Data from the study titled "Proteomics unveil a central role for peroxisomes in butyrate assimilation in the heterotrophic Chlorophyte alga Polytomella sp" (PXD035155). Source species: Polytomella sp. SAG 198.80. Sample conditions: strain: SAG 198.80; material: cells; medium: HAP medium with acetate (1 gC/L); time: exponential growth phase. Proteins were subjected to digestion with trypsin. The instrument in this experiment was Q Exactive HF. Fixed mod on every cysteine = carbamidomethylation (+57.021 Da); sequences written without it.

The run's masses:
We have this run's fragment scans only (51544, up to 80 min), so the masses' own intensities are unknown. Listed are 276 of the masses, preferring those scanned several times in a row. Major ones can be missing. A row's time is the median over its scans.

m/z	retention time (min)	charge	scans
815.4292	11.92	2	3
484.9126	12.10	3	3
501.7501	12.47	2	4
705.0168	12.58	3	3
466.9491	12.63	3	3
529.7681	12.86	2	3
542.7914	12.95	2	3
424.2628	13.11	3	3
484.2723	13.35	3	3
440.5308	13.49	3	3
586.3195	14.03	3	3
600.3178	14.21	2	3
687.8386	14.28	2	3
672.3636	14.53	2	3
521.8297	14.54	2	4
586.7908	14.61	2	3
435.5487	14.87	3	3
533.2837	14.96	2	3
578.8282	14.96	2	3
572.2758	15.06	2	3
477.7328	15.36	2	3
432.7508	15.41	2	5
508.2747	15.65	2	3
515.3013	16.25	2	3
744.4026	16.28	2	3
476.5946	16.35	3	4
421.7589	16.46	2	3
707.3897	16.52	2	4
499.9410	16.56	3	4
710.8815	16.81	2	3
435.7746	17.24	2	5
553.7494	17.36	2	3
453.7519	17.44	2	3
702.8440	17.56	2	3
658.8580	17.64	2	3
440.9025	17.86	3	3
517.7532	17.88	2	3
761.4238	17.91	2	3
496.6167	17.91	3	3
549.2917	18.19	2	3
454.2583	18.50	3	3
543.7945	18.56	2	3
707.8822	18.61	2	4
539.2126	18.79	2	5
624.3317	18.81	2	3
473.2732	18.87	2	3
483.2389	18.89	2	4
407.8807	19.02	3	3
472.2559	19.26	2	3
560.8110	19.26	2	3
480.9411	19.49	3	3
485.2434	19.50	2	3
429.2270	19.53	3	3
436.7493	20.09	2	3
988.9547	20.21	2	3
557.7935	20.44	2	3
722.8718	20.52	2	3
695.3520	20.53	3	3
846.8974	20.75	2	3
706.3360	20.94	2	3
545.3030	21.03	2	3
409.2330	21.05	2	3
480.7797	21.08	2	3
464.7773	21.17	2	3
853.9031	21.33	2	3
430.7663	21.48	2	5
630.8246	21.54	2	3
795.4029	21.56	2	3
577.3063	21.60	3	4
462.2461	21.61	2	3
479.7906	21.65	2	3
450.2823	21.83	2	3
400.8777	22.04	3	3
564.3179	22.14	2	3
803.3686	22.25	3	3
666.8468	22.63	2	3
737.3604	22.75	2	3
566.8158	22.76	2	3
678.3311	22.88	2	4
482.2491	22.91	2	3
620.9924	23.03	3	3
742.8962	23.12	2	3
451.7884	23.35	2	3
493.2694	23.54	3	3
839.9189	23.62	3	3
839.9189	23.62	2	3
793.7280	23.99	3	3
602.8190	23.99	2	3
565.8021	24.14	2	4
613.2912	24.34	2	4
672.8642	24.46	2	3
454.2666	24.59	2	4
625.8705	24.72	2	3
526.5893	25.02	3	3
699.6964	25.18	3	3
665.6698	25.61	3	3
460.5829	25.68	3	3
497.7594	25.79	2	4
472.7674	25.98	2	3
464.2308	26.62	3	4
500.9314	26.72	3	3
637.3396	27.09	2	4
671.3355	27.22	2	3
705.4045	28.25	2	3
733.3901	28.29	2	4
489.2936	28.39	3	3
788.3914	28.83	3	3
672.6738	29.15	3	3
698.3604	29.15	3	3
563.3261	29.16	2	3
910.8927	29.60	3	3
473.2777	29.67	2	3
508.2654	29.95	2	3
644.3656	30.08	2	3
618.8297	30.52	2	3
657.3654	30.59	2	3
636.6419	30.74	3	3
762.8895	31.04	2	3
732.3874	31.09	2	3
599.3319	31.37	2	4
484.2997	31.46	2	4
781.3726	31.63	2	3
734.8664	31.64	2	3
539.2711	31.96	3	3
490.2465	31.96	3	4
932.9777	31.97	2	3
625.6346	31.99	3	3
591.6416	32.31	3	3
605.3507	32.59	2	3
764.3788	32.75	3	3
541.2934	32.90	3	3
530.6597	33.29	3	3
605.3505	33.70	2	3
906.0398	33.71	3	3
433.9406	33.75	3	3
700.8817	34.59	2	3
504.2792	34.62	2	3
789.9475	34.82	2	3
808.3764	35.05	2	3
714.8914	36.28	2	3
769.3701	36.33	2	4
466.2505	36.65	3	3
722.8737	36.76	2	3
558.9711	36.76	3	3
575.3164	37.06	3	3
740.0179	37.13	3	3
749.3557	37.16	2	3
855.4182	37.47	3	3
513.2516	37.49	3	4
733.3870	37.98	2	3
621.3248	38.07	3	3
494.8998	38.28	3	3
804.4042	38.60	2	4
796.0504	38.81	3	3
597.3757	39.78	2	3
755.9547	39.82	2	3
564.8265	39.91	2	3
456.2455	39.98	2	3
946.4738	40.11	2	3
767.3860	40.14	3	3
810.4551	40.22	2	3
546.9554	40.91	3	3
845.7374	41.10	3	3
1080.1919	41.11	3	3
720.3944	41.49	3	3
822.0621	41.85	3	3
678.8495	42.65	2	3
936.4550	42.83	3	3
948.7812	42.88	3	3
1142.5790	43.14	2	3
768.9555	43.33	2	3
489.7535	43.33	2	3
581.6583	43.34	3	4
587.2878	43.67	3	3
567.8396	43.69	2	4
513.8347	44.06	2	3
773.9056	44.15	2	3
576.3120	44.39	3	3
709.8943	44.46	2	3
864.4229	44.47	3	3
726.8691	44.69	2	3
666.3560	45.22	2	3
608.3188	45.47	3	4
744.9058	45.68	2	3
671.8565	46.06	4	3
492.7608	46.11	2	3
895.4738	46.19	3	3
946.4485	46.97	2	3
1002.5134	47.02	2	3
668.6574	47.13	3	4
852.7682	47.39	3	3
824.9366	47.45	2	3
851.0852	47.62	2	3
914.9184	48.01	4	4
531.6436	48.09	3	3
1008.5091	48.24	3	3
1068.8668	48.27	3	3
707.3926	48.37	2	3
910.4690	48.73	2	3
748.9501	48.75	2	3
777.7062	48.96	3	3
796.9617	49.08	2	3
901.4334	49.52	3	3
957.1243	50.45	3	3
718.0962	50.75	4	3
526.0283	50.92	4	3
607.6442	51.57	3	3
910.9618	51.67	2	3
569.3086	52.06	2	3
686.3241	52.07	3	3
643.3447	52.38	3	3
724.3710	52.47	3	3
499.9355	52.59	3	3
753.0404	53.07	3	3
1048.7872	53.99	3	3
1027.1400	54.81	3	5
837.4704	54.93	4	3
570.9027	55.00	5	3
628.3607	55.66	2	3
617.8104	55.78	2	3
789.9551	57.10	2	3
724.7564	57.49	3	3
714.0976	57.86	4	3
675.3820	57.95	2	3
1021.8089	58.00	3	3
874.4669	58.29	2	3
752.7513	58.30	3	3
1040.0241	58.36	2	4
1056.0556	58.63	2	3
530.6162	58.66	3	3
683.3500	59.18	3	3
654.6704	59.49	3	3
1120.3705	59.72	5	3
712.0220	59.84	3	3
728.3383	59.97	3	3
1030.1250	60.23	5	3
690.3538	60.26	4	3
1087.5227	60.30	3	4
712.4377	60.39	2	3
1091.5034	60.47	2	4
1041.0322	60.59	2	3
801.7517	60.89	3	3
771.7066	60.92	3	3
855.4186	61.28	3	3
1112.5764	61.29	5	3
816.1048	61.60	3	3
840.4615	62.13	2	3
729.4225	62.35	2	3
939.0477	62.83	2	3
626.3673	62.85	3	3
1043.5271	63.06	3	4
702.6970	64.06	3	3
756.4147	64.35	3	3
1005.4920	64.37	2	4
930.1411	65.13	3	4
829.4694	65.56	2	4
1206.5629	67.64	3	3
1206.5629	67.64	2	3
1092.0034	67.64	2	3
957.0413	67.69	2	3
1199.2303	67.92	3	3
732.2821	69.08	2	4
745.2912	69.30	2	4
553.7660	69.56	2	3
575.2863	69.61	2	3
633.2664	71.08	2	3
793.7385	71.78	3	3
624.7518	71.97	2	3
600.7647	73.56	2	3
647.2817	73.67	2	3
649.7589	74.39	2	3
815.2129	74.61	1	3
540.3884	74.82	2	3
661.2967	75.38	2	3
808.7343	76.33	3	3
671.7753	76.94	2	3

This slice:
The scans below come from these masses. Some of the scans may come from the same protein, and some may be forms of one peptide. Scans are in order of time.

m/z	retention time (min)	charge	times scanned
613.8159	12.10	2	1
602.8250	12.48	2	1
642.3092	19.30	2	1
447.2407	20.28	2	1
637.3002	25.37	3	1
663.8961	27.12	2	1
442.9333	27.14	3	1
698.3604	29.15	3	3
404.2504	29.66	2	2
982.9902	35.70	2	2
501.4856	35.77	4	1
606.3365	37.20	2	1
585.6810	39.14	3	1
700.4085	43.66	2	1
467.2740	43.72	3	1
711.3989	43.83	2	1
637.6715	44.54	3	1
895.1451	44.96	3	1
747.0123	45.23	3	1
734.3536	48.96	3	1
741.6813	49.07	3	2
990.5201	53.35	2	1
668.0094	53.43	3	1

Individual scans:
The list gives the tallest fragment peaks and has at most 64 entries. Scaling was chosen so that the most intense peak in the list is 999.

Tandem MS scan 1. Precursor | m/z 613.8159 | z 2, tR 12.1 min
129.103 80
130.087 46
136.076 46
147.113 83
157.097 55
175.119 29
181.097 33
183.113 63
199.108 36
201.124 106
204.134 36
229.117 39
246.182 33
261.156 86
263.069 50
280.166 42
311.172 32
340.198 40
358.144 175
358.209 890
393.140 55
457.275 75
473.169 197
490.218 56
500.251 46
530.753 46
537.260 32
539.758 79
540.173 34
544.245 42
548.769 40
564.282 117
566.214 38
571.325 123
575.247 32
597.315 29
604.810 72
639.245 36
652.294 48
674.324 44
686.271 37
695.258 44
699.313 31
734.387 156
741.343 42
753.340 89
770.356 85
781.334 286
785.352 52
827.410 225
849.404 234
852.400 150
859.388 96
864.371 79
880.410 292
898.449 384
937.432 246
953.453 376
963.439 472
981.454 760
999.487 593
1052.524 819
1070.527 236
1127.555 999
Matched peaks: y1 +K (147.113); y2 +V (246.182); y5 +E(na)VT (597.315); y7 +TE (827.410); y8 +A (898.449); y9 +T (999.487); y9++ (500.251); y10 +A (1070.527); y11 +G (1127.555); y11++ (564.282); b2 +VG (157.097); b8 (781.334); b9 +V (880.410); b10 +T (981.454); y1-NH3 (130.087); y10-H2O (1052.524); b4-H2O (311.172); b10-H2O (963.439); a2 (129.103); a8 (753.340); a10 (953.453); precursor-H2O++ (604.810); int VT-H2O (183.113); int VT (201.124)
First choice: VGATATEEVTVK + a sodium ion in place of a proton (+21.982 Da) (site open)
How sure: 0.90
Source protein: 60S acidic ribosomal protein P0 (PPAR00522_LOCUS22097, A0A7S0YXH1, Polytomella parva)

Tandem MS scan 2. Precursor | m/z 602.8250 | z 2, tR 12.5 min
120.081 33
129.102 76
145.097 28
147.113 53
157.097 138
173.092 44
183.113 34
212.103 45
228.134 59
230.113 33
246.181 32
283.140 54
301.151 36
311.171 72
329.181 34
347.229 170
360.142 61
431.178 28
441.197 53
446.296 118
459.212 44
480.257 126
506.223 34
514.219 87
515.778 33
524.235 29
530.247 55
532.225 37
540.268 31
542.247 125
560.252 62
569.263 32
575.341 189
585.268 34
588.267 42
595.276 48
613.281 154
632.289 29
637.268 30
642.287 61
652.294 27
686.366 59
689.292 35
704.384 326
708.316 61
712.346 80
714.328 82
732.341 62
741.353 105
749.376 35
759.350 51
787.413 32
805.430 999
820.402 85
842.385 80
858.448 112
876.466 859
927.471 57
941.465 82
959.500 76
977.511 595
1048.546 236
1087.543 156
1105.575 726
Relative to scan 1, this peptide measures about 21.98 Da lighter. The peaks in common include that scan's b2, y1 and y2. Shifted by that mass: scan 1's b8 to 759.350, y5 to 575.341, y7 to 805.430, y8 to 876.466, y9 to 977.511.
Matched peaks: y1 +K (147.113); y2 +V (246.181); y3 +T (347.229); y4 +V (446.296); y5 +E (575.341); y6 +E (704.384); y7 +T (805.430); y8 +A (876.466); y9 +T (977.511); y10 +A (1048.546); y11 +G (1105.575); b2 +VG (157.097); b3 +A (228.134); b4 +T (329.181); b8 (759.350); y6-H2O (686.366); y7-H2O (787.413); y8-H2O (858.448); y9-H2O (959.500); y9-H2O++ (480.257); y10-H2O++ (515.778); b4-H2O (311.171); b10-H2O (941.465); a2 (129.102); int AT-CO (145.097); int AT (173.092); int GAT-H2O (212.103); int GAT (230.113); int GATA (301.151); int TEE (360.142); int ATEE (431.178); int TEEV (459.212)
First choice: VGATATEEVTVK
How sure: 0.99
Source protein: 60S acidic ribosomal protein P0 (PPAR00522_LOCUS22097, A0A7S0YXH1, Polytomella parva)

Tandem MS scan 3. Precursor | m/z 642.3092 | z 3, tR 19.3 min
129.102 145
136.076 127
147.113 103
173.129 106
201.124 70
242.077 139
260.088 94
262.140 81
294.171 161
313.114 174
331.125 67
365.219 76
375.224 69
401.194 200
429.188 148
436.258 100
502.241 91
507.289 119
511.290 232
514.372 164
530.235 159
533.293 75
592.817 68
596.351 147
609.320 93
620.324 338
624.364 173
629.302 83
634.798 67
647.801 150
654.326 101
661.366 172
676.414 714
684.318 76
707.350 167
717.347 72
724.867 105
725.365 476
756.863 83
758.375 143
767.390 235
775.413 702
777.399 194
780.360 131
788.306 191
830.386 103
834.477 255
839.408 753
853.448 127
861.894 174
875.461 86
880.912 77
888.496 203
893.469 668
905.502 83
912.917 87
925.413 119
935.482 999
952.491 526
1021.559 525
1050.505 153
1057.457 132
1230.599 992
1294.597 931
Matched peaks: y1 +K (147.113); y2 +D (262.140); y3 +L (375.224); y5 +SA (533.293); y6 +S (620.324); y7 +F (767.390); y9 +PA (935.482); y10 +D (1050.505); y12 +PM(ox) (1294.597); y12++ (647.801); y15++ +AGH (780.360); y16++ +Y (861.894); b2 +VT (201.124); b6 (629.302); y1-H2O (129.102); y12-CH4SO (1230.599); a2 (173.129); int YAGH (429.188); Y immonium (136.076)
First choice: VTYAGHPM(ox)DPAFSSALDK selected as M+2
How sure: 0.95
Source protein: glutaredoxin-dependent peroxiredoxin (PPAR00522_LOCUS1923, A0A7S0UQP9, Polytomella parva)

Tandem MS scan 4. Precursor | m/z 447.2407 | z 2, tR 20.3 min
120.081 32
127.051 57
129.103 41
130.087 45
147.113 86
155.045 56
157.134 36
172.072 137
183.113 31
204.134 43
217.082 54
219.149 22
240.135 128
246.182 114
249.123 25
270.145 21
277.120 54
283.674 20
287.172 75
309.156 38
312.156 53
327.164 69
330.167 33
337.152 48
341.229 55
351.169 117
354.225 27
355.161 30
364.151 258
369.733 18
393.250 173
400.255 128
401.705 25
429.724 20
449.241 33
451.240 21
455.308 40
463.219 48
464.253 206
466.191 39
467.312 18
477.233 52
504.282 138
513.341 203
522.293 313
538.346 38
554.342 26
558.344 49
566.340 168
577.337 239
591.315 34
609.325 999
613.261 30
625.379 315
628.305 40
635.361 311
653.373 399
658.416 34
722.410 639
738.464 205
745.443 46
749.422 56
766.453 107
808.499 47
Matched peaks: none
First choice: no reliable match

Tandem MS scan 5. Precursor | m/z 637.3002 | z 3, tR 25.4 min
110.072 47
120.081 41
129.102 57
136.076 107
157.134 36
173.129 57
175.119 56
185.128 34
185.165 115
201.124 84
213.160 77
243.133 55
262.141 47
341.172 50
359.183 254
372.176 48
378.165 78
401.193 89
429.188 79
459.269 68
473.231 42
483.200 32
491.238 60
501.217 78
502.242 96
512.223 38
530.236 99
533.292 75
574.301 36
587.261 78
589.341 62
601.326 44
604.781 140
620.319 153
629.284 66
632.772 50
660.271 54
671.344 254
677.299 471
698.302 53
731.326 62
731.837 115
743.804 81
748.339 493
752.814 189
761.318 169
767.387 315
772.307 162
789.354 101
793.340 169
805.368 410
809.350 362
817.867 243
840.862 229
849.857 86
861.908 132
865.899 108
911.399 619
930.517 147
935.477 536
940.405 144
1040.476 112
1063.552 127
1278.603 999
Matched peaks: y2 +DK (262.141); y5 +SAL (533.292); y6 +S (620.319); y7 +F (767.387); y9 +PA (935.477); y12 +PMD (1278.603); b2 +VT (201.124); b14++ (731.326); y1-H2O (129.102); a2 (173.129); int YAGH (429.188); H immonium (110.072); F immonium (120.081); Y immonium (136.076)
First choice: VTYAGHPMDPAFSSALDK selected as M+3
How sure: 0.85
Source protein: glutaredoxin-dependent peroxiredoxin (PPAR00522_LOCUS1923, A0A7S0UQP9, Polytomella parva)

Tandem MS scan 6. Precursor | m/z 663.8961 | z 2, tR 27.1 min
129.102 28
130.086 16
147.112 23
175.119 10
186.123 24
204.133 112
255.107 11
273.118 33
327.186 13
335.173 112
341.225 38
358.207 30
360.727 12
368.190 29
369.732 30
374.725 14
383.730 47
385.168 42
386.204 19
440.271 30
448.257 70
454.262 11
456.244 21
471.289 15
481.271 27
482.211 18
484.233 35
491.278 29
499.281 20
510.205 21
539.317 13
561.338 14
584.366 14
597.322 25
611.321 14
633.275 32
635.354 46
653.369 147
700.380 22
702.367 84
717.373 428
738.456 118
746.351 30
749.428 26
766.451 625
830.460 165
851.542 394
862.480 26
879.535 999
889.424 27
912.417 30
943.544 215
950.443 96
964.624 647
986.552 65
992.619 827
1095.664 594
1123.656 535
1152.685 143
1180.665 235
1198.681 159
Matched peaks: y1 +K (147.112); y2 +G (204.133); y3 +M (335.173); y4 +L (448.257); y5 +I (561.338); b3 +ALR (341.225); b6 +PQS (653.369); b6++ (327.186); b7 +I (766.451); b7++ (383.730); b8 +I (879.535); b8++ (440.271); b9 +L (992.619); b10 +M (1123.656); y1-H2O (129.102); y1-NH3 (130.086); y2-H2O (186.123); b6-H2O (635.354); b7-NH3 (749.428); b7-H2O++ (374.725); a7 (738.456); a8 (851.542); a9 (964.624); a10 (1095.664); int PQSII (539.317)
First choice: ALRPQSIILMGK
How sure: 0.99
Source protein: 60S acidic ribosomal protein P0 (PPAR00522_LOCUS22097, A0A7S0YXH1, Polytomella parva)

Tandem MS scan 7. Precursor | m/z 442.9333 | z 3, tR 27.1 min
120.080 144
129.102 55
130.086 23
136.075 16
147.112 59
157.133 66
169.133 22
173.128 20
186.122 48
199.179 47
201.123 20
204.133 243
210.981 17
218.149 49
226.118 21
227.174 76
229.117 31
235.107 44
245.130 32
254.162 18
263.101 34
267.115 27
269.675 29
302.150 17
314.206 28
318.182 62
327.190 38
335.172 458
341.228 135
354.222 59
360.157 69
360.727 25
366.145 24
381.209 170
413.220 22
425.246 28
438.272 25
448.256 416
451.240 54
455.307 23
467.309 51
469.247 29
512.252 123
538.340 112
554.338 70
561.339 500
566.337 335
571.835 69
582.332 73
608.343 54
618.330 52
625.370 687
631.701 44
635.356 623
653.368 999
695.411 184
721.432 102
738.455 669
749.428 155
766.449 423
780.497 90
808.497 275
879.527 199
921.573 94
Same neutral mass as scan 6, in a different charge state and at about the same time. Shared peaks include scan 6's b6++, b7, b8, y1, y2, y3, y4 and y5.
Matched peaks: y1 +K (147.112); y2 +G (204.133); y3 +M (335.172); y4 +L (448.256); y5 +I (561.339); y10++ (571.835); b3 +ALR (341.228); b5 +PQ (566.337); b6 +S (653.368); b6++ (327.190); b7 +I (766.449); b8 +I (879.527); y1-H2O (129.102); y1-NH3 (130.086); y2-H2O (186.122); b6-H2O (635.356); b6-H2O++ (318.182); b7-NH3 (749.428); b11-NH3++ (582.332); a2 (157.133); a5 (538.340); a6 (625.370); a7 (738.455); int SI-CO (173.128); int II-CO (199.179); int SI (201.123); int PQ (226.118); int II (227.174); int LM (245.130); int LMG (302.150); int SII (314.206); int RPQS (469.247)
First choice: ALRPQSIILMGK
How sure: 0.99
Source protein: 60S acidic ribosomal protein P0 (PPAR00522_LOCUS22097, A0A7S0YXH1, Polytomella parva)

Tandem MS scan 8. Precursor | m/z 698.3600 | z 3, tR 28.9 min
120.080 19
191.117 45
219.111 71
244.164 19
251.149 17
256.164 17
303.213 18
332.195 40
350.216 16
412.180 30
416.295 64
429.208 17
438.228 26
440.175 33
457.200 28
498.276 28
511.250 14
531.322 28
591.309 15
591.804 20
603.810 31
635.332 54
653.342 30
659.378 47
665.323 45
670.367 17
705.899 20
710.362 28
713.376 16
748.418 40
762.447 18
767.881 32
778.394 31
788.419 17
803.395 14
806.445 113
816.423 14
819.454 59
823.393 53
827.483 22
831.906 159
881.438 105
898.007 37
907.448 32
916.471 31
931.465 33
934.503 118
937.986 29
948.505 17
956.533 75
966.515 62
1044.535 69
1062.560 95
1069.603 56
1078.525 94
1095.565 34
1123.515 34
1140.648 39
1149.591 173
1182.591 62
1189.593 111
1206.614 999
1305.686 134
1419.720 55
Matched peaks: y2 +RK (303.213); y3 +I (416.295); y4 +D (531.322); y5 +Q (659.378); y6 +F (806.445); y7 +Q (934.503); y8 +Q (1062.560); y9 +S (1149.591); y10 +G (1206.614); y10++ (603.810); y11 +V (1305.686); y11++ (653.342); y12 +N (1419.720); y12++ (710.362); y13++ +D (767.881); y14++ +A (803.395); y15++ +G (831.906); y16++ +V (881.438); y17++ +I (937.986); b2 +AF (219.111); b3 +I (332.195); y10-NH3 (1189.593); y15-NH3++ (823.393); a2 (191.117); F immonium (120.080)
First choice: AFIVGADNVGSQQFQDIRK
How sure: 0.99
Source protein: 60S acidic ribosomal protein P0 (PPAR00522_LOCUS22097, A0A7S0YXH1, Polytomella parva)

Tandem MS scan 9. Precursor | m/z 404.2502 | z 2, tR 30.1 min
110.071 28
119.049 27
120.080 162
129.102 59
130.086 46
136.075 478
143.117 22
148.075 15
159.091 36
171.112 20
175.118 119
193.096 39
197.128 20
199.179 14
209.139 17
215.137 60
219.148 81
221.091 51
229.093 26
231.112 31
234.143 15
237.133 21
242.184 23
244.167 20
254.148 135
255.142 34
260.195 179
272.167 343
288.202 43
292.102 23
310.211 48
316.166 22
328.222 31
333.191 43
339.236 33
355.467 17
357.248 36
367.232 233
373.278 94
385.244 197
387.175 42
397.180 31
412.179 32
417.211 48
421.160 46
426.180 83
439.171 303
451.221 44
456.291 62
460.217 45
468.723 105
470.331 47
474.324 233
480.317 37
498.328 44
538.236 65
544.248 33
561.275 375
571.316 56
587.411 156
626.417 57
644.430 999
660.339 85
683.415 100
Matched peaks: y2 +LK (260.195); y3 +L (373.278); y4 +T (474.324); y5 +L (587.411); y6 +G (644.430); b2 +YG (221.091); y1-H2O (129.102); y1-NH3 (130.086); y2-H2O (242.184); y6-H2O (626.417); b3-H2O (316.166); b4-H2O (417.211); a2 (193.096); int LTL-H2O (310.211); int LTL (328.222); int GLTL (385.244); Y immonium (136.075)
First choice: YGLTLLK
How sure: 0.99
Source protein: 60S acidic ribosomal protein P0 (PPAR00522_LOCUS22097, A0A7S0YXH1, Polytomella parva)

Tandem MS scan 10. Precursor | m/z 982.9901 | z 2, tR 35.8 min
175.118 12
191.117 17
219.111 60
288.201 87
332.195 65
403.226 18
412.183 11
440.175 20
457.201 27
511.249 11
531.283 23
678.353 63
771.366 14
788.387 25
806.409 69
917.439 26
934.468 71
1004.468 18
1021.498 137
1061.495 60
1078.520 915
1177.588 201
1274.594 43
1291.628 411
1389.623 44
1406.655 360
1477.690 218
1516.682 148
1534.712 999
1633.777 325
Relative to scan 8, this peptide measures about 128.09 Da lighter. Recurring here: that scan's b2 and b3. Shifted by that mass: scan 8's y2 to 175.118 (y1 here), y3 to 288.201 (y2 here), y4 to 403.226 (y3 here), y5 to 531.283 (y4 here), y6 to 678.353 (y5 here).
Matched peaks: y1 +R (175.118); y2 +I (288.201); y3 +D (403.226); y4 +Q (531.283); y5 +F (678.353); y6 +Q (806.409); y7 +Q (934.468); y8 +S (1021.498); y9 +G (1078.520); y10 +V (1177.588); y11 +N (1291.628); y12 +D (1406.655); y13 +A (1477.690); y14 +G (1534.712); y15 +V (1633.777); b2 +AF (219.111); b3 +I (332.195); b8 (788.387); y7-NH3 (917.439); y8-NH3 (1004.468); y9-NH3 (1061.495); y11-NH3 (1274.594); y12-NH3 (1389.623); b8-NH3 (771.366); a2 (191.117)
First choice: AFIVGADNVGSQQFQDIR
How sure: 0.99
Source protein: 60S acidic ribosomal protein P0 (PPAR00522_LOCUS22097, A0A7S0YXH1, Polytomella parva)

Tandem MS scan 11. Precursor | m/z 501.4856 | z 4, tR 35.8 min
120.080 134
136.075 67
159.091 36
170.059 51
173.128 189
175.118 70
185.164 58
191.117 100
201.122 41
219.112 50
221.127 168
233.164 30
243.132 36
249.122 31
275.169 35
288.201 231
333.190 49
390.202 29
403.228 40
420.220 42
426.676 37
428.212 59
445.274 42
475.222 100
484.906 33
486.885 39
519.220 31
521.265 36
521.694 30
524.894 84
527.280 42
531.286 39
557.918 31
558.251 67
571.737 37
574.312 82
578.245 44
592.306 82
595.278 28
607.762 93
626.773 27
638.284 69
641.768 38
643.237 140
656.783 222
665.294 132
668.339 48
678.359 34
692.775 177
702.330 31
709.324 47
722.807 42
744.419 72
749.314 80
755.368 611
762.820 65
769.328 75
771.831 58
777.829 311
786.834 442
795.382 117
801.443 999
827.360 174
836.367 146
Compared with scan 10, the neutral mass is about 37.95 Da heavier. The peaks in common include that scan's b2, y1, y2, y3, y4 and y5.
Matched peaks: y1 +R (175.118); y2 +I (288.201); y3 +D (403.228); y4 +Q (531.286); y5 +F (678.359); y12++ (722.807); y14++ +GA (786.834); y15++ +V (836.367); b2 +AF (219.112); y13-H2O++ (749.314); y14-H2O++ (777.829); y15-H2O++ (827.360); a2 (191.117); int QFQD (519.220); F immonium (120.080)
First choice: AFIVGADNVGSQQFQDIR with a calcium ion in place of two protons (+37.947 Da) (unlocalised)
How sure: 0.90
Source protein: 60S acidic ribosomal protein P0 (PPAR00522_LOCUS22097, A0A7S0YXH1, Polytomella parva)

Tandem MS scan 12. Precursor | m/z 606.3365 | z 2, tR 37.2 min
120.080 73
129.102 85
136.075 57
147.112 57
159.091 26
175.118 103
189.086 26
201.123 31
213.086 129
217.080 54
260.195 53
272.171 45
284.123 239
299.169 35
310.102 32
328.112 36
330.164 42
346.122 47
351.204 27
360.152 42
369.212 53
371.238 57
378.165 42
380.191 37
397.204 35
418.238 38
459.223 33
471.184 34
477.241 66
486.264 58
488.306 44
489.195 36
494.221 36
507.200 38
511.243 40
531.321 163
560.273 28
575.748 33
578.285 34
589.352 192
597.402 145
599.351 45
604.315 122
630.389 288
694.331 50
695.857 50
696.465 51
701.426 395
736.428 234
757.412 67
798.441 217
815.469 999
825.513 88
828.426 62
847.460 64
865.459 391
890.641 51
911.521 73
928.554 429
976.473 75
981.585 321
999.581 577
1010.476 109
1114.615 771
Matched peaks: none
First choice: none found

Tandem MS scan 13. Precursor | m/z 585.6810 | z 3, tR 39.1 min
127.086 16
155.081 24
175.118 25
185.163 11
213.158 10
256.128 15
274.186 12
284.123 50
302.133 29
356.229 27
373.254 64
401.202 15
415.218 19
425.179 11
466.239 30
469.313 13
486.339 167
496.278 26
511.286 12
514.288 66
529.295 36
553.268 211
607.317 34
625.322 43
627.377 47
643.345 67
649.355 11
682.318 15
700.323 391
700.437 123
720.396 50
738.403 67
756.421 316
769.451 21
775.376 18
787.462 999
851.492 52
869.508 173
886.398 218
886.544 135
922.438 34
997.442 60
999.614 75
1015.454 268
Matched peaks: y1 +R (175.118); y2 +V (274.186); y3 +V (373.254); y4 +I (486.339); y6 +DV (700.437); y7 +S (787.462); y8 +V (886.544); y9 +I (999.614); b3 +INK (356.229); b5 +GT (514.288); b6 +I (627.377); b7 +E (756.421); b8 +I (869.508); y4-NH3 (469.313); y7-H2O (769.451); b5-H2O (496.278); b7-H2O (738.403); b8-H2O (851.492); int IV-CO (185.163); int IV (213.158); int VSD (302.133); int GTIE (401.202); int IVSD (415.218)
First choice: INKGTIEIVSDVIVVR
How sure: 0.99
Source protein: 60S acidic ribosomal protein P0 (PPAR00522_LOCUS22097, A0A7S0YXH1, Polytomella parva)
Looks chimeric with: GPEWFSSFGR, charge 2, m/z 585.27; its peaks: b2 (155.081); b3 (284.123); y4 (466.239); y5 (553.268); y8 (1015.454)

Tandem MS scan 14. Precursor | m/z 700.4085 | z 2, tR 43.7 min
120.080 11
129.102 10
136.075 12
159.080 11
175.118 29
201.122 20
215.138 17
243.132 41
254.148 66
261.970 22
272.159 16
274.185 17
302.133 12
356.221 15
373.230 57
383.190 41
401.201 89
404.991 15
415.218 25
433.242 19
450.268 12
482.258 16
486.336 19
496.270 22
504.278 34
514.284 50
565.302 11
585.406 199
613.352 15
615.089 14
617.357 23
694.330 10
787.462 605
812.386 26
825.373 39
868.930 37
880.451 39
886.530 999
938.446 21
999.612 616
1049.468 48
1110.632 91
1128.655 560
Relative to scan 13, the neutral mass is about 355.22 Da lighter. Shared peaks include scan 13's y1, y2, y4, y7, y8 and y9. Moved by the same mass: scan 13's b6 to 272.159 (b3 here), b7 to 401.201 (b4 here), b8 to 514.284 (b5 here).
Matched peaks: y1 +R (175.118); y2 +V (274.185); y4 +IV (486.336); y5 +V (585.406); y7 +SD (787.462); y8 +V (886.530); y9 +I (999.612); y10 +E (1128.655); b3 +GTI (272.159); b4 +E (401.201); b5 +I (514.284); b6 +V (613.352); b3-H2O (254.148); b4-H2O (383.190); b5-H2O (496.270); int TI (215.138); int IE (243.132); int VSD (302.133); int IVSD (415.218)
First choice: GTIEIVSDVIVVR
How sure: 0.99
Source protein: 60S acidic ribosomal protein P0 (PPAR00522_LOCUS22097, A0A7S0YXH1, Polytomella parva)

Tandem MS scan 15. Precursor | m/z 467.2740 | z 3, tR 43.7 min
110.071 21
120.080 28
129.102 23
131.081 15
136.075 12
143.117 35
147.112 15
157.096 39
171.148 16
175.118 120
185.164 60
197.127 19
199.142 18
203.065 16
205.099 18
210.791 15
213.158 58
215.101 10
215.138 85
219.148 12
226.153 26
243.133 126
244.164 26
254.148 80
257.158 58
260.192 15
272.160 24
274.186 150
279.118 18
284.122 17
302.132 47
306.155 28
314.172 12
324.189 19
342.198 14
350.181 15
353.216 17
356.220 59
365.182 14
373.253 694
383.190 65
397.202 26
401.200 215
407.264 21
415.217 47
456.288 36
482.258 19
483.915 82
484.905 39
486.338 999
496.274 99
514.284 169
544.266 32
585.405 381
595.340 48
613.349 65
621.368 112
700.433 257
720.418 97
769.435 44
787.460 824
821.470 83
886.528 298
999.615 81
Same neutral mass as scan 14, in a different charge state and at about the same time. Shared peaks include that scan's b6, y1, y2, y4, y5, y7, y8 and y9.
Matched peaks: y1 +R (175.118); y2 +V (274.186); y3 +V (373.253); y4 +I (486.338); y5 +V (585.405); y6 +D (700.433); y7 +S (787.460); y8 +V (886.528); y9 +I (999.615); y11++ +IE (621.368); b3 +GTI (272.160); b4 +E (401.200); b5 +I (514.284); b6 +V (613.349); y2-NH3 (257.158); b3-H2O (254.148); b4-H2O (383.190); b5-H2O (496.274); b6-H2O (595.340); a2 (131.081); a3 (244.164); int VV-CO (171.148); int IV-CO (185.164); int TI-H2O (197.127); int VV (199.142); int SD (203.065); int IV (213.158); int DV (215.101); int TI (215.138); int IE (243.133); int VSD-H2O (284.122); int VSD (302.132); int EIV-H2O (324.189); int EIV (342.198); int IVSD (415.217)
First choice: GTIEIVSDVIVVR
How sure: 0.99
Source protein: 60S acidic ribosomal protein P0 (PPAR00522_LOCUS22097, A0A7S0YXH1, Polytomella parva)

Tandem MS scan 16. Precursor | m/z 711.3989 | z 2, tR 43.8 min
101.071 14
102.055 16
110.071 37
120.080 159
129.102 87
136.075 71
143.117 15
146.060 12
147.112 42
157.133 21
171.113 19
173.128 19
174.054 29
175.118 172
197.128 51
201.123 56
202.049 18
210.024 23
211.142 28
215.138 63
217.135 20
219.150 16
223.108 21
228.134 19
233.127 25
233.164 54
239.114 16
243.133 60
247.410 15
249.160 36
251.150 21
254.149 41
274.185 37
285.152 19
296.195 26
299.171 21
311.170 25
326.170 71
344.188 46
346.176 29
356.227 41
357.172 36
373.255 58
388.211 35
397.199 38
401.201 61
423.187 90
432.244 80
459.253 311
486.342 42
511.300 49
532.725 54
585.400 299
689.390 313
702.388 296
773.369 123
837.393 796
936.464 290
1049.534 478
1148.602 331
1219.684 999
Against scan 14, the neutral mass is about 21.98 Da heavier. The peaks in common include scan 14's y1, y2, y4 and y5. Shifted by that mass: that scan's b4 to 423.187.
Matched peaks: y1 +R (175.118); y2 +V (274.185); y3 +V (373.255); y4 +I (486.342); y5 +V (585.400); b4 (423.187); b8 (837.393); b9 +V (936.464); b10 +I (1049.534); b11 +V (1148.602); y3-NH3 (356.227); b3-H2O (254.149); precursor-H2O++ (702.388); int TI-H2O (197.128); int TI (215.138); int VSDV (401.201)
First choice: GTIEIVSDVIVVR with a sodium ion in place of a proton (+21.982 Da); the site is not settled
How sure: 0.90
Source protein: 60S acidic ribosomal protein P0 (PPAR00522_LOCUS22097, A0A7S0YXH1, Polytomella parva)

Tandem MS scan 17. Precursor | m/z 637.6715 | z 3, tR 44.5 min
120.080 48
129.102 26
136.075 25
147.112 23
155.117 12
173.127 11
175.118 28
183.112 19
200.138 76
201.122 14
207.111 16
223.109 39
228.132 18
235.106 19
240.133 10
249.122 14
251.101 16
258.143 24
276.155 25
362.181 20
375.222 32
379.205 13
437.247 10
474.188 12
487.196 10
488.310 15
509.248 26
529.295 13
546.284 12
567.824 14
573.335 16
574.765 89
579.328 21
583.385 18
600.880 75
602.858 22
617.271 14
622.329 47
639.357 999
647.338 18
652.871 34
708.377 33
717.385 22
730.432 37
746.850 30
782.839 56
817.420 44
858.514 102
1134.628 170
Matched peaks: y1 +K (147.112); y2 +E (276.155); y3 +V (375.222); y4 +L (488.310); y6 +EL (730.432); y7 +K (858.514); y9 +FE (1134.628); y9++ (567.824); y11++ +GL (652.871); y12++ +E (717.385); b2 +NL (228.132); y1-H2O (129.102); y2-H2O (258.143); y5-H2O (583.385); y12-H2O++ (708.377); a2 (200.138); F immonium (120.080); Y immonium (136.075)
First choice: NLSYEGLFEKELLVEK
How sure: 0.99
Source protein: glutaredoxin-dependent peroxiredoxin (PPAR00522_LOCUS1923, A0A7S0UQP9, Polytomella parva)

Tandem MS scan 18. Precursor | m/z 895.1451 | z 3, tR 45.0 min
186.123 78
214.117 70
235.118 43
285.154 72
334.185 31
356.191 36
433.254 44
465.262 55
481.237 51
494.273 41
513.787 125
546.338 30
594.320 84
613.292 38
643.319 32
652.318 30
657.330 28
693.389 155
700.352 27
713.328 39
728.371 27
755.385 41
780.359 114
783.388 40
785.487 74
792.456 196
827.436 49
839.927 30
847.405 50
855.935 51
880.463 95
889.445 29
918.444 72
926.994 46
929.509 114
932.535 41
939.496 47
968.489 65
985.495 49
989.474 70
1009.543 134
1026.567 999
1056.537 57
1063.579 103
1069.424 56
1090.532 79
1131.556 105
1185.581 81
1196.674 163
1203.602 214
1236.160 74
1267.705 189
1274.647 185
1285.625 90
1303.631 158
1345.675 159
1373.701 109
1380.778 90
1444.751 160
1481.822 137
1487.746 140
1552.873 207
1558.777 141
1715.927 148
Matched peaks: y4 (481.237); y5 +I (594.320); y6 +V (693.389); y7 +V (792.456); y8 +H (929.509); y8++ (465.262); y9 +P (1026.567); y9++ (513.787); y11 +AV (1196.674); y12 +A (1267.705); y13 +L (1380.778); y14 +T (1481.822); y15 +A (1552.873); y16 +Y (1715.927); y17++ +H (926.994); b2 +NV (214.117); b3 +A (285.154); b4 +A (356.191); b10 (968.489); b11 +Y (1131.556); b13 +AT (1303.631); b13++ (652.318); b15 +LA (1487.746); b16 +A (1558.777); y9-NH3 (1009.543); b13-H2O (1285.625); b13-H2O++ (643.319); b14-NH3++ (700.352); a2 (186.123); int PH (235.118); int VPH (334.185); int VPHV (433.254); int PHVVI (546.338)
First choice: NVAAFSLGAHYATLAAVPHVVINGYK
How sure: 0.99
Source protein: 60S acidic ribosomal protein P0 (PPAR00522_LOCUS22097, A0A7S0YXH1, Polytomella parva)

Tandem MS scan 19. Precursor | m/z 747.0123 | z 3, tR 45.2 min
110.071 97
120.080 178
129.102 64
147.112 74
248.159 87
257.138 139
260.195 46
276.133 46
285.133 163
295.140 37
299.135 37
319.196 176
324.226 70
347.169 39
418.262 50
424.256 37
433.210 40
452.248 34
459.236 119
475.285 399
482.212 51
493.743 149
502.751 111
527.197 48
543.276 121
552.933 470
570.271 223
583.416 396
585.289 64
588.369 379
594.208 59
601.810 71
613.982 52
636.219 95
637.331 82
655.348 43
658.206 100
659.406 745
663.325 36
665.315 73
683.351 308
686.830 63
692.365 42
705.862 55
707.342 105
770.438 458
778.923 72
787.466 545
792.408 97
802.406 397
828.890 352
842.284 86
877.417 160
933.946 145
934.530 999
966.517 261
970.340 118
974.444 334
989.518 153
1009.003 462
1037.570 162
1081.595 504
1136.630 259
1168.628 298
Matched peaks: y1 +K (147.112); y2 +T (248.159); y3 +A (319.196); y4 +V (418.262); y5 +G (475.285); y6 +L (588.369); y7 +A (659.406); y8 +Q (787.466); y9 +F (934.530); y10 +F (1081.595); y11 +S (1168.628); b7 (658.206); b9 +PS (842.284); b10 +Q (970.340); y1-H2O (129.102); y8-NH3 (770.438); b4-H2O (299.135); b7-CH4SO (594.208); int FQ (276.133); int FF (295.140); int FQA (347.169); F immonium (120.080)
First choice: AGSTGM(ox)DPSQTSFFQALGVATK with a sodium ion in place of a proton (+21.982 Da) (unlocalised)
How sure: 0.90
Source protein: 60S acidic ribosomal protein P0 (PPAR00522_LOCUS22097, A0A7S0YXH1, Polytomella parva)

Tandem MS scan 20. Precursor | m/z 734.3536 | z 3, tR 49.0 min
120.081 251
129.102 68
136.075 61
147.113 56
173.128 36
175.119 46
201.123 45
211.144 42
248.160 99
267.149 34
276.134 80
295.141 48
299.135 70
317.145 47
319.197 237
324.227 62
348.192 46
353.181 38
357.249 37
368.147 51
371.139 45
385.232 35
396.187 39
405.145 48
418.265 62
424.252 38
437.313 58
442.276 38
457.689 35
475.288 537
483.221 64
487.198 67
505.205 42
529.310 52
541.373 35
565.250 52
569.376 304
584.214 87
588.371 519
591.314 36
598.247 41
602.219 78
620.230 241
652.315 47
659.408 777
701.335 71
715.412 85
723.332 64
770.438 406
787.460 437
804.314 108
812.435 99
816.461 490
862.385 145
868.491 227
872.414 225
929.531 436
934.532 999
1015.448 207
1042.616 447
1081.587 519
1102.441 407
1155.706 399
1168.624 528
Compared with scan 19, the neutral mass is about 37.98 Da lighter. Shared peaks include scan 19's y4, y5, y6, y7, y8, y9, y10 and y11. Shifted by that mass: that scan's b7 to 620.230, b9 to 804.314.
Matched peaks: y1 +K (147.113); y2 +T (248.160); y3 +A (319.197); y4 +V (418.265); y5 +G (475.288); y6 +L (588.371); y7 +A (659.408); y8 +Q (787.460); y9 +F (934.532); y10 +F (1081.587); y11 +S (1168.624); b4 (317.145); b6 +GM (505.205); b7 +D (620.230); b9 +PS (804.314); y1-H2O (129.102); y4-NH3++ (201.123); y8-NH3 (770.438); y8-H2O++ (385.232); b4-H2O (299.135); b6-H2O (487.198); b7-H2O (602.219); b12-H2O (1102.441); int FF-CO (267.149); int FQ (276.134); int FF (295.141); int TGMD (405.145); int TSFF (483.221); F immonium (120.081)
First choice: AGSTGMDPSQTSFFQALGVATK
How sure: 0.99
Source protein: 60S acidic ribosomal protein P0 (PPAR00522_LOCUS22097, A0A7S0YXH1, Polytomella parva)

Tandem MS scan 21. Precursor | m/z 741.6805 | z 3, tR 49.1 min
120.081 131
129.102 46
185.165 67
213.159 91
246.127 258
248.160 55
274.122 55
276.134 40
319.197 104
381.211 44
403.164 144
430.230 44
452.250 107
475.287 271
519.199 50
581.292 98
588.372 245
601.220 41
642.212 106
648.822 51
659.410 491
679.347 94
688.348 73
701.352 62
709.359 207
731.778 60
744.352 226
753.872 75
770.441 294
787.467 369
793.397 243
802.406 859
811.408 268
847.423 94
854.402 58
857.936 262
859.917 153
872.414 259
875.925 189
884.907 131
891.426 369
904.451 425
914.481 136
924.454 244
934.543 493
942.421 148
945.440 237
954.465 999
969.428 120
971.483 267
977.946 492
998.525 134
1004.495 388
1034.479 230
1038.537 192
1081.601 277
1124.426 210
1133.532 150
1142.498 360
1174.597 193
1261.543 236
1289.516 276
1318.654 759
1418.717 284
Against scan 19, this peptide measures about 16.00 Da lighter. Shared peaks include scan 19's y2, y3, y5, y6, y7, y8, y9 and y10. Shifted by that mass: scan 19's b7 to 642.212.
Matched peaks: y2 +TK (248.160); y3 +A (319.197); y5 +GV (475.287); y6 +L (588.372); y7 +A (659.410); y8 +Q (787.467); y9 +F (934.543); y10 +F (1081.601); y16++ (859.917); b7 (642.212); b13 (1289.516); y1-H2O (129.102); y8-NH3 (770.441); y18-NH3++ (945.440); b12-H2O (1124.426); F immonium (120.081)
First choice: AGSTGMDPSQTSFFQALGVATK with a sodium ion in place of a proton (+21.982 Da); the site is not settled
How sure: 0.90
Source protein: 60S acidic ribosomal protein P0 (PPAR00522_LOCUS22097, A0A7S0YXH1, Polytomella parva)

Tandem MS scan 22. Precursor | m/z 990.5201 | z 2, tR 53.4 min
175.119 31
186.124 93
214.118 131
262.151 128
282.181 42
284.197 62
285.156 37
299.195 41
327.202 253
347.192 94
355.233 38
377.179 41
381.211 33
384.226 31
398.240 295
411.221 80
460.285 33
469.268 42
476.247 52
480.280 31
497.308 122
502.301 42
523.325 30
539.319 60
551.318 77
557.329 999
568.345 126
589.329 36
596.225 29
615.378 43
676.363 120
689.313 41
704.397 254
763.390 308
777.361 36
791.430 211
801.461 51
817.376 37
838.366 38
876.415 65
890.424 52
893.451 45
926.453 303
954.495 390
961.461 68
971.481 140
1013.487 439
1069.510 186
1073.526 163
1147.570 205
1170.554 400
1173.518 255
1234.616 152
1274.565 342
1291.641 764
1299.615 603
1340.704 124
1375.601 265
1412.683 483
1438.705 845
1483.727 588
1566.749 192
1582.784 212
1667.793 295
Matched peaks: y3 +AEK (347.192); y5 +PL (557.329); y6 +F (704.397); y7 +S (791.430); y8 +Y (954.495); y9 +D (1069.510); y11 +ET (1299.615); y12 +I (1412.683); y13 +A (1483.727); b2 +NV (214.118); b3 +L (327.202); b4 +A (398.240); b5 +V (497.308); b6 +A (568.345); y5-H2O (539.319); b4-NH3 (381.211); b5-NH3 (480.280); b6-NH3 (551.318); a2 (186.124); int PLA (282.181); int LAVA (355.233); int PLAE (411.221)
First choice: NVLAVAIETDYSFPLAEK
How sure: 0.99
Source protein: 60S acidic ribosomal protein P0 (PPAR00522_LOCUS22097, A0A7S0YXH1, Polytomella parva)
Looks chimeric with: GILGFTDEQVVSSDFTTCSYSSIVDSR, charge 3, m/z 990.79; its peaks: y1 (175.119); y2 (262.151); b3 (284.197); y3 (377.179); y4 (476.247); y5 (589.329); y6 (676.363); y7 (763.390); y8 (926.453); b9 (961.461); y9 (1013.487); y10 (1173.518); y11 (1274.565)

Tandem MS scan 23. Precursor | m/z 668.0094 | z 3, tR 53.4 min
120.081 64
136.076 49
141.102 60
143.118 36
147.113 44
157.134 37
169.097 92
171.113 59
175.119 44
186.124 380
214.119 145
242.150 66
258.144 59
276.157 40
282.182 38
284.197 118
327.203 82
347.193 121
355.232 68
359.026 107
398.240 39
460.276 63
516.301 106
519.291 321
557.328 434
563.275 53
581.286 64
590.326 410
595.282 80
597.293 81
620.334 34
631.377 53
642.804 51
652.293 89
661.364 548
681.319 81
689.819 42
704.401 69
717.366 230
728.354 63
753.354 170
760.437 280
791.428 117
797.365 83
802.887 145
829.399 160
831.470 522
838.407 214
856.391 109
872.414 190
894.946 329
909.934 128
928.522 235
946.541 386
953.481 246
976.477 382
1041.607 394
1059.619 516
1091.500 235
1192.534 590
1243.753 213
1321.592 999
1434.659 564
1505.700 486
Compared with scan 22, this peptide measures about 21.98 Da heavier. Shared peaks include that scan's b2, b3, b4, y3, y5, y6 and y7. Moved by the same mass: that scan's y9 to 1091.500, y11 to 1321.592, y12 to 1434.659, y13 to 1505.700.
Matched peaks: y1 +K (147.113); y2 +E (276.157); y3 +A (347.193); y4 +L (460.276); y5 +P (557.328); y6 +F (704.401); y7 +S (791.428); y9 +D(na)Y (1091.500); y10 +T (1192.534); y11 +E (1321.592); y12 +I (1434.659); y13 +A (1505.700); y13++ (753.354); y14++ +V (802.887); y15++ +A (838.407); y16++ +L (894.946); b2 +NV (214.119); b3 +L (327.203); b4 +A (398.240); y2-H2O (258.144); y11-H2O++ (652.293); y15-H2O++ (829.399); a2 (186.124); int AV-CO (143.118); int AV (171.113); int AVA (242.150); int PLA (282.182); int VLA (284.197); int LAVA (355.232); F immonium (120.081); Y immonium (136.076)
First choice: NVLAVAIETDYSFPLAEK with a sodium ion in place of a proton (+21.982 Da); the site is not settled
How sure: 0.90
Source protein: 60S acidic ribosomal protein P0 (PPAR00522_LOCUS22097, A0A7S0YXH1, Polytomella parva)

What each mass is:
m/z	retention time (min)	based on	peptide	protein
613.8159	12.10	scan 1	VGATATEEVTVK with a sodium ion in place of a proton (+21.982 Da); the site is not settled	60S acidic ribosomal protein P0 (A0A7S0YXH1)
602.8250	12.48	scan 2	VGATATEEVTVK	60S acidic ribosomal protein P0 (A0A7S0YXH1)
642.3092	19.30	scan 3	VTYAGHPM(ox)DPAFSSALDK selected as M+2	glutaredoxin-dependent peroxiredoxin (A0A7S0UQP9)
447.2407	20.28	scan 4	unlabelled	-
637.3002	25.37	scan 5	VTYAGHPMDPAFSSALDK selected as M+3	glutaredoxin-dependent peroxiredoxin (A0A7S0UQP9)
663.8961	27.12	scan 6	ALRPQSIILMGK	60S acidic ribosomal protein P0 (A0A7S0YXH1)
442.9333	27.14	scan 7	ALRPQSIILMGK	60S acidic ribosomal protein P0 (A0A7S0YXH1)
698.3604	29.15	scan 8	AFIVGADNVGSQQFQDIRK	60S acidic ribosomal protein P0 (A0A7S0YXH1)
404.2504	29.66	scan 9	YGLTLLK	60S acidic ribosomal protein P0 (A0A7S0YXH1)
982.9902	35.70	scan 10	AFIVGADNVGSQQFQDIR	60S acidic ribosomal protein P0 (A0A7S0YXH1)
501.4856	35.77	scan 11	AFIVGADNVGSQQFQDIR, carrying a calcium ion in place of two protons (+37.947 Da) at an undetermined site	60S acidic ribosomal protein P0 (A0A7S0YXH1)
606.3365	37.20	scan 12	unlabelled	-
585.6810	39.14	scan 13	INKGTIEIVSDVIVVR	60S acidic ribosomal protein P0 (A0A7S0YXH1)
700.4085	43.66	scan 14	GTIEIVSDVIVVR	60S acidic ribosomal protein P0 (A0A7S0YXH1)
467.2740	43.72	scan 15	GTIEIVSDVIVVR	60S acidic ribosomal protein P0 (A0A7S0YXH1)
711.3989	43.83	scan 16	GTIEIVSDVIVVR and a sodium ion in place of a proton (+21.982 Da), position not fixed by the fragments	60S acidic ribosomal protein P0 (A0A7S0YXH1)
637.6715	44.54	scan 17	NLSYEGLFEKELLVEK	glutaredoxin-dependent peroxiredoxin (A0A7S0UQP9)
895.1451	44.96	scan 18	NVAAFSLGAHYATLAAVPHVVINGYK	60S acidic ribosomal protein P0 (A0A7S0YXH1)
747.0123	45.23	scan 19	AGSTGM(ox)DPSQTSFFQALGVATK + a sodium ion in place of a proton (+21.982 Da) (site open)	60S acidic ribosomal protein P0 (A0A7S0YXH1)
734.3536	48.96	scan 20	AGSTGMDPSQTSFFQALGVATK	60S acidic ribosomal protein P0 (A0A7S0YXH1)
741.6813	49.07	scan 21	AGSTGMDPSQTSFFQALGVATK, carrying a sodium ion in place of a proton (+21.982 Da) at an undetermined site	60S acidic ribosomal protein P0 (A0A7S0YXH1)
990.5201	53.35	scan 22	NVLAVAIETDYSFPLAEK	60S acidic ribosomal protein P0 (A0A7S0YXH1)
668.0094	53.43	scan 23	NVLAVAIETDYSFPLAEK + a sodium ion in place of a proton (+21.982 Da) (site open)	60S acidic ribosomal protein P0 (A0A7S0YXH1)

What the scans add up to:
- Scans 1, 2, 6, 7, 8, 9, 10, 11, 13, 14, 15, 16, 18, 19, 20, 21, 22 and 23: 10 peptides of 60S acidic ribosomal protein P0 (PPAR00522_LOCUS22097, A0A7S0YXH1, Polytomella parva). These scans cover residues 27-57, 115-164, 187-193 and 223-266 of its 314 residues.
- Scans 3, 5 and 17: 2 peptides of glutaredoxin-dependent peroxiredoxin (PPAR00522_LOCUS1923, A0A7S0UQP9, Polytomella parva). These scans cover residues 128-145 and 185-200 of its 212 residues.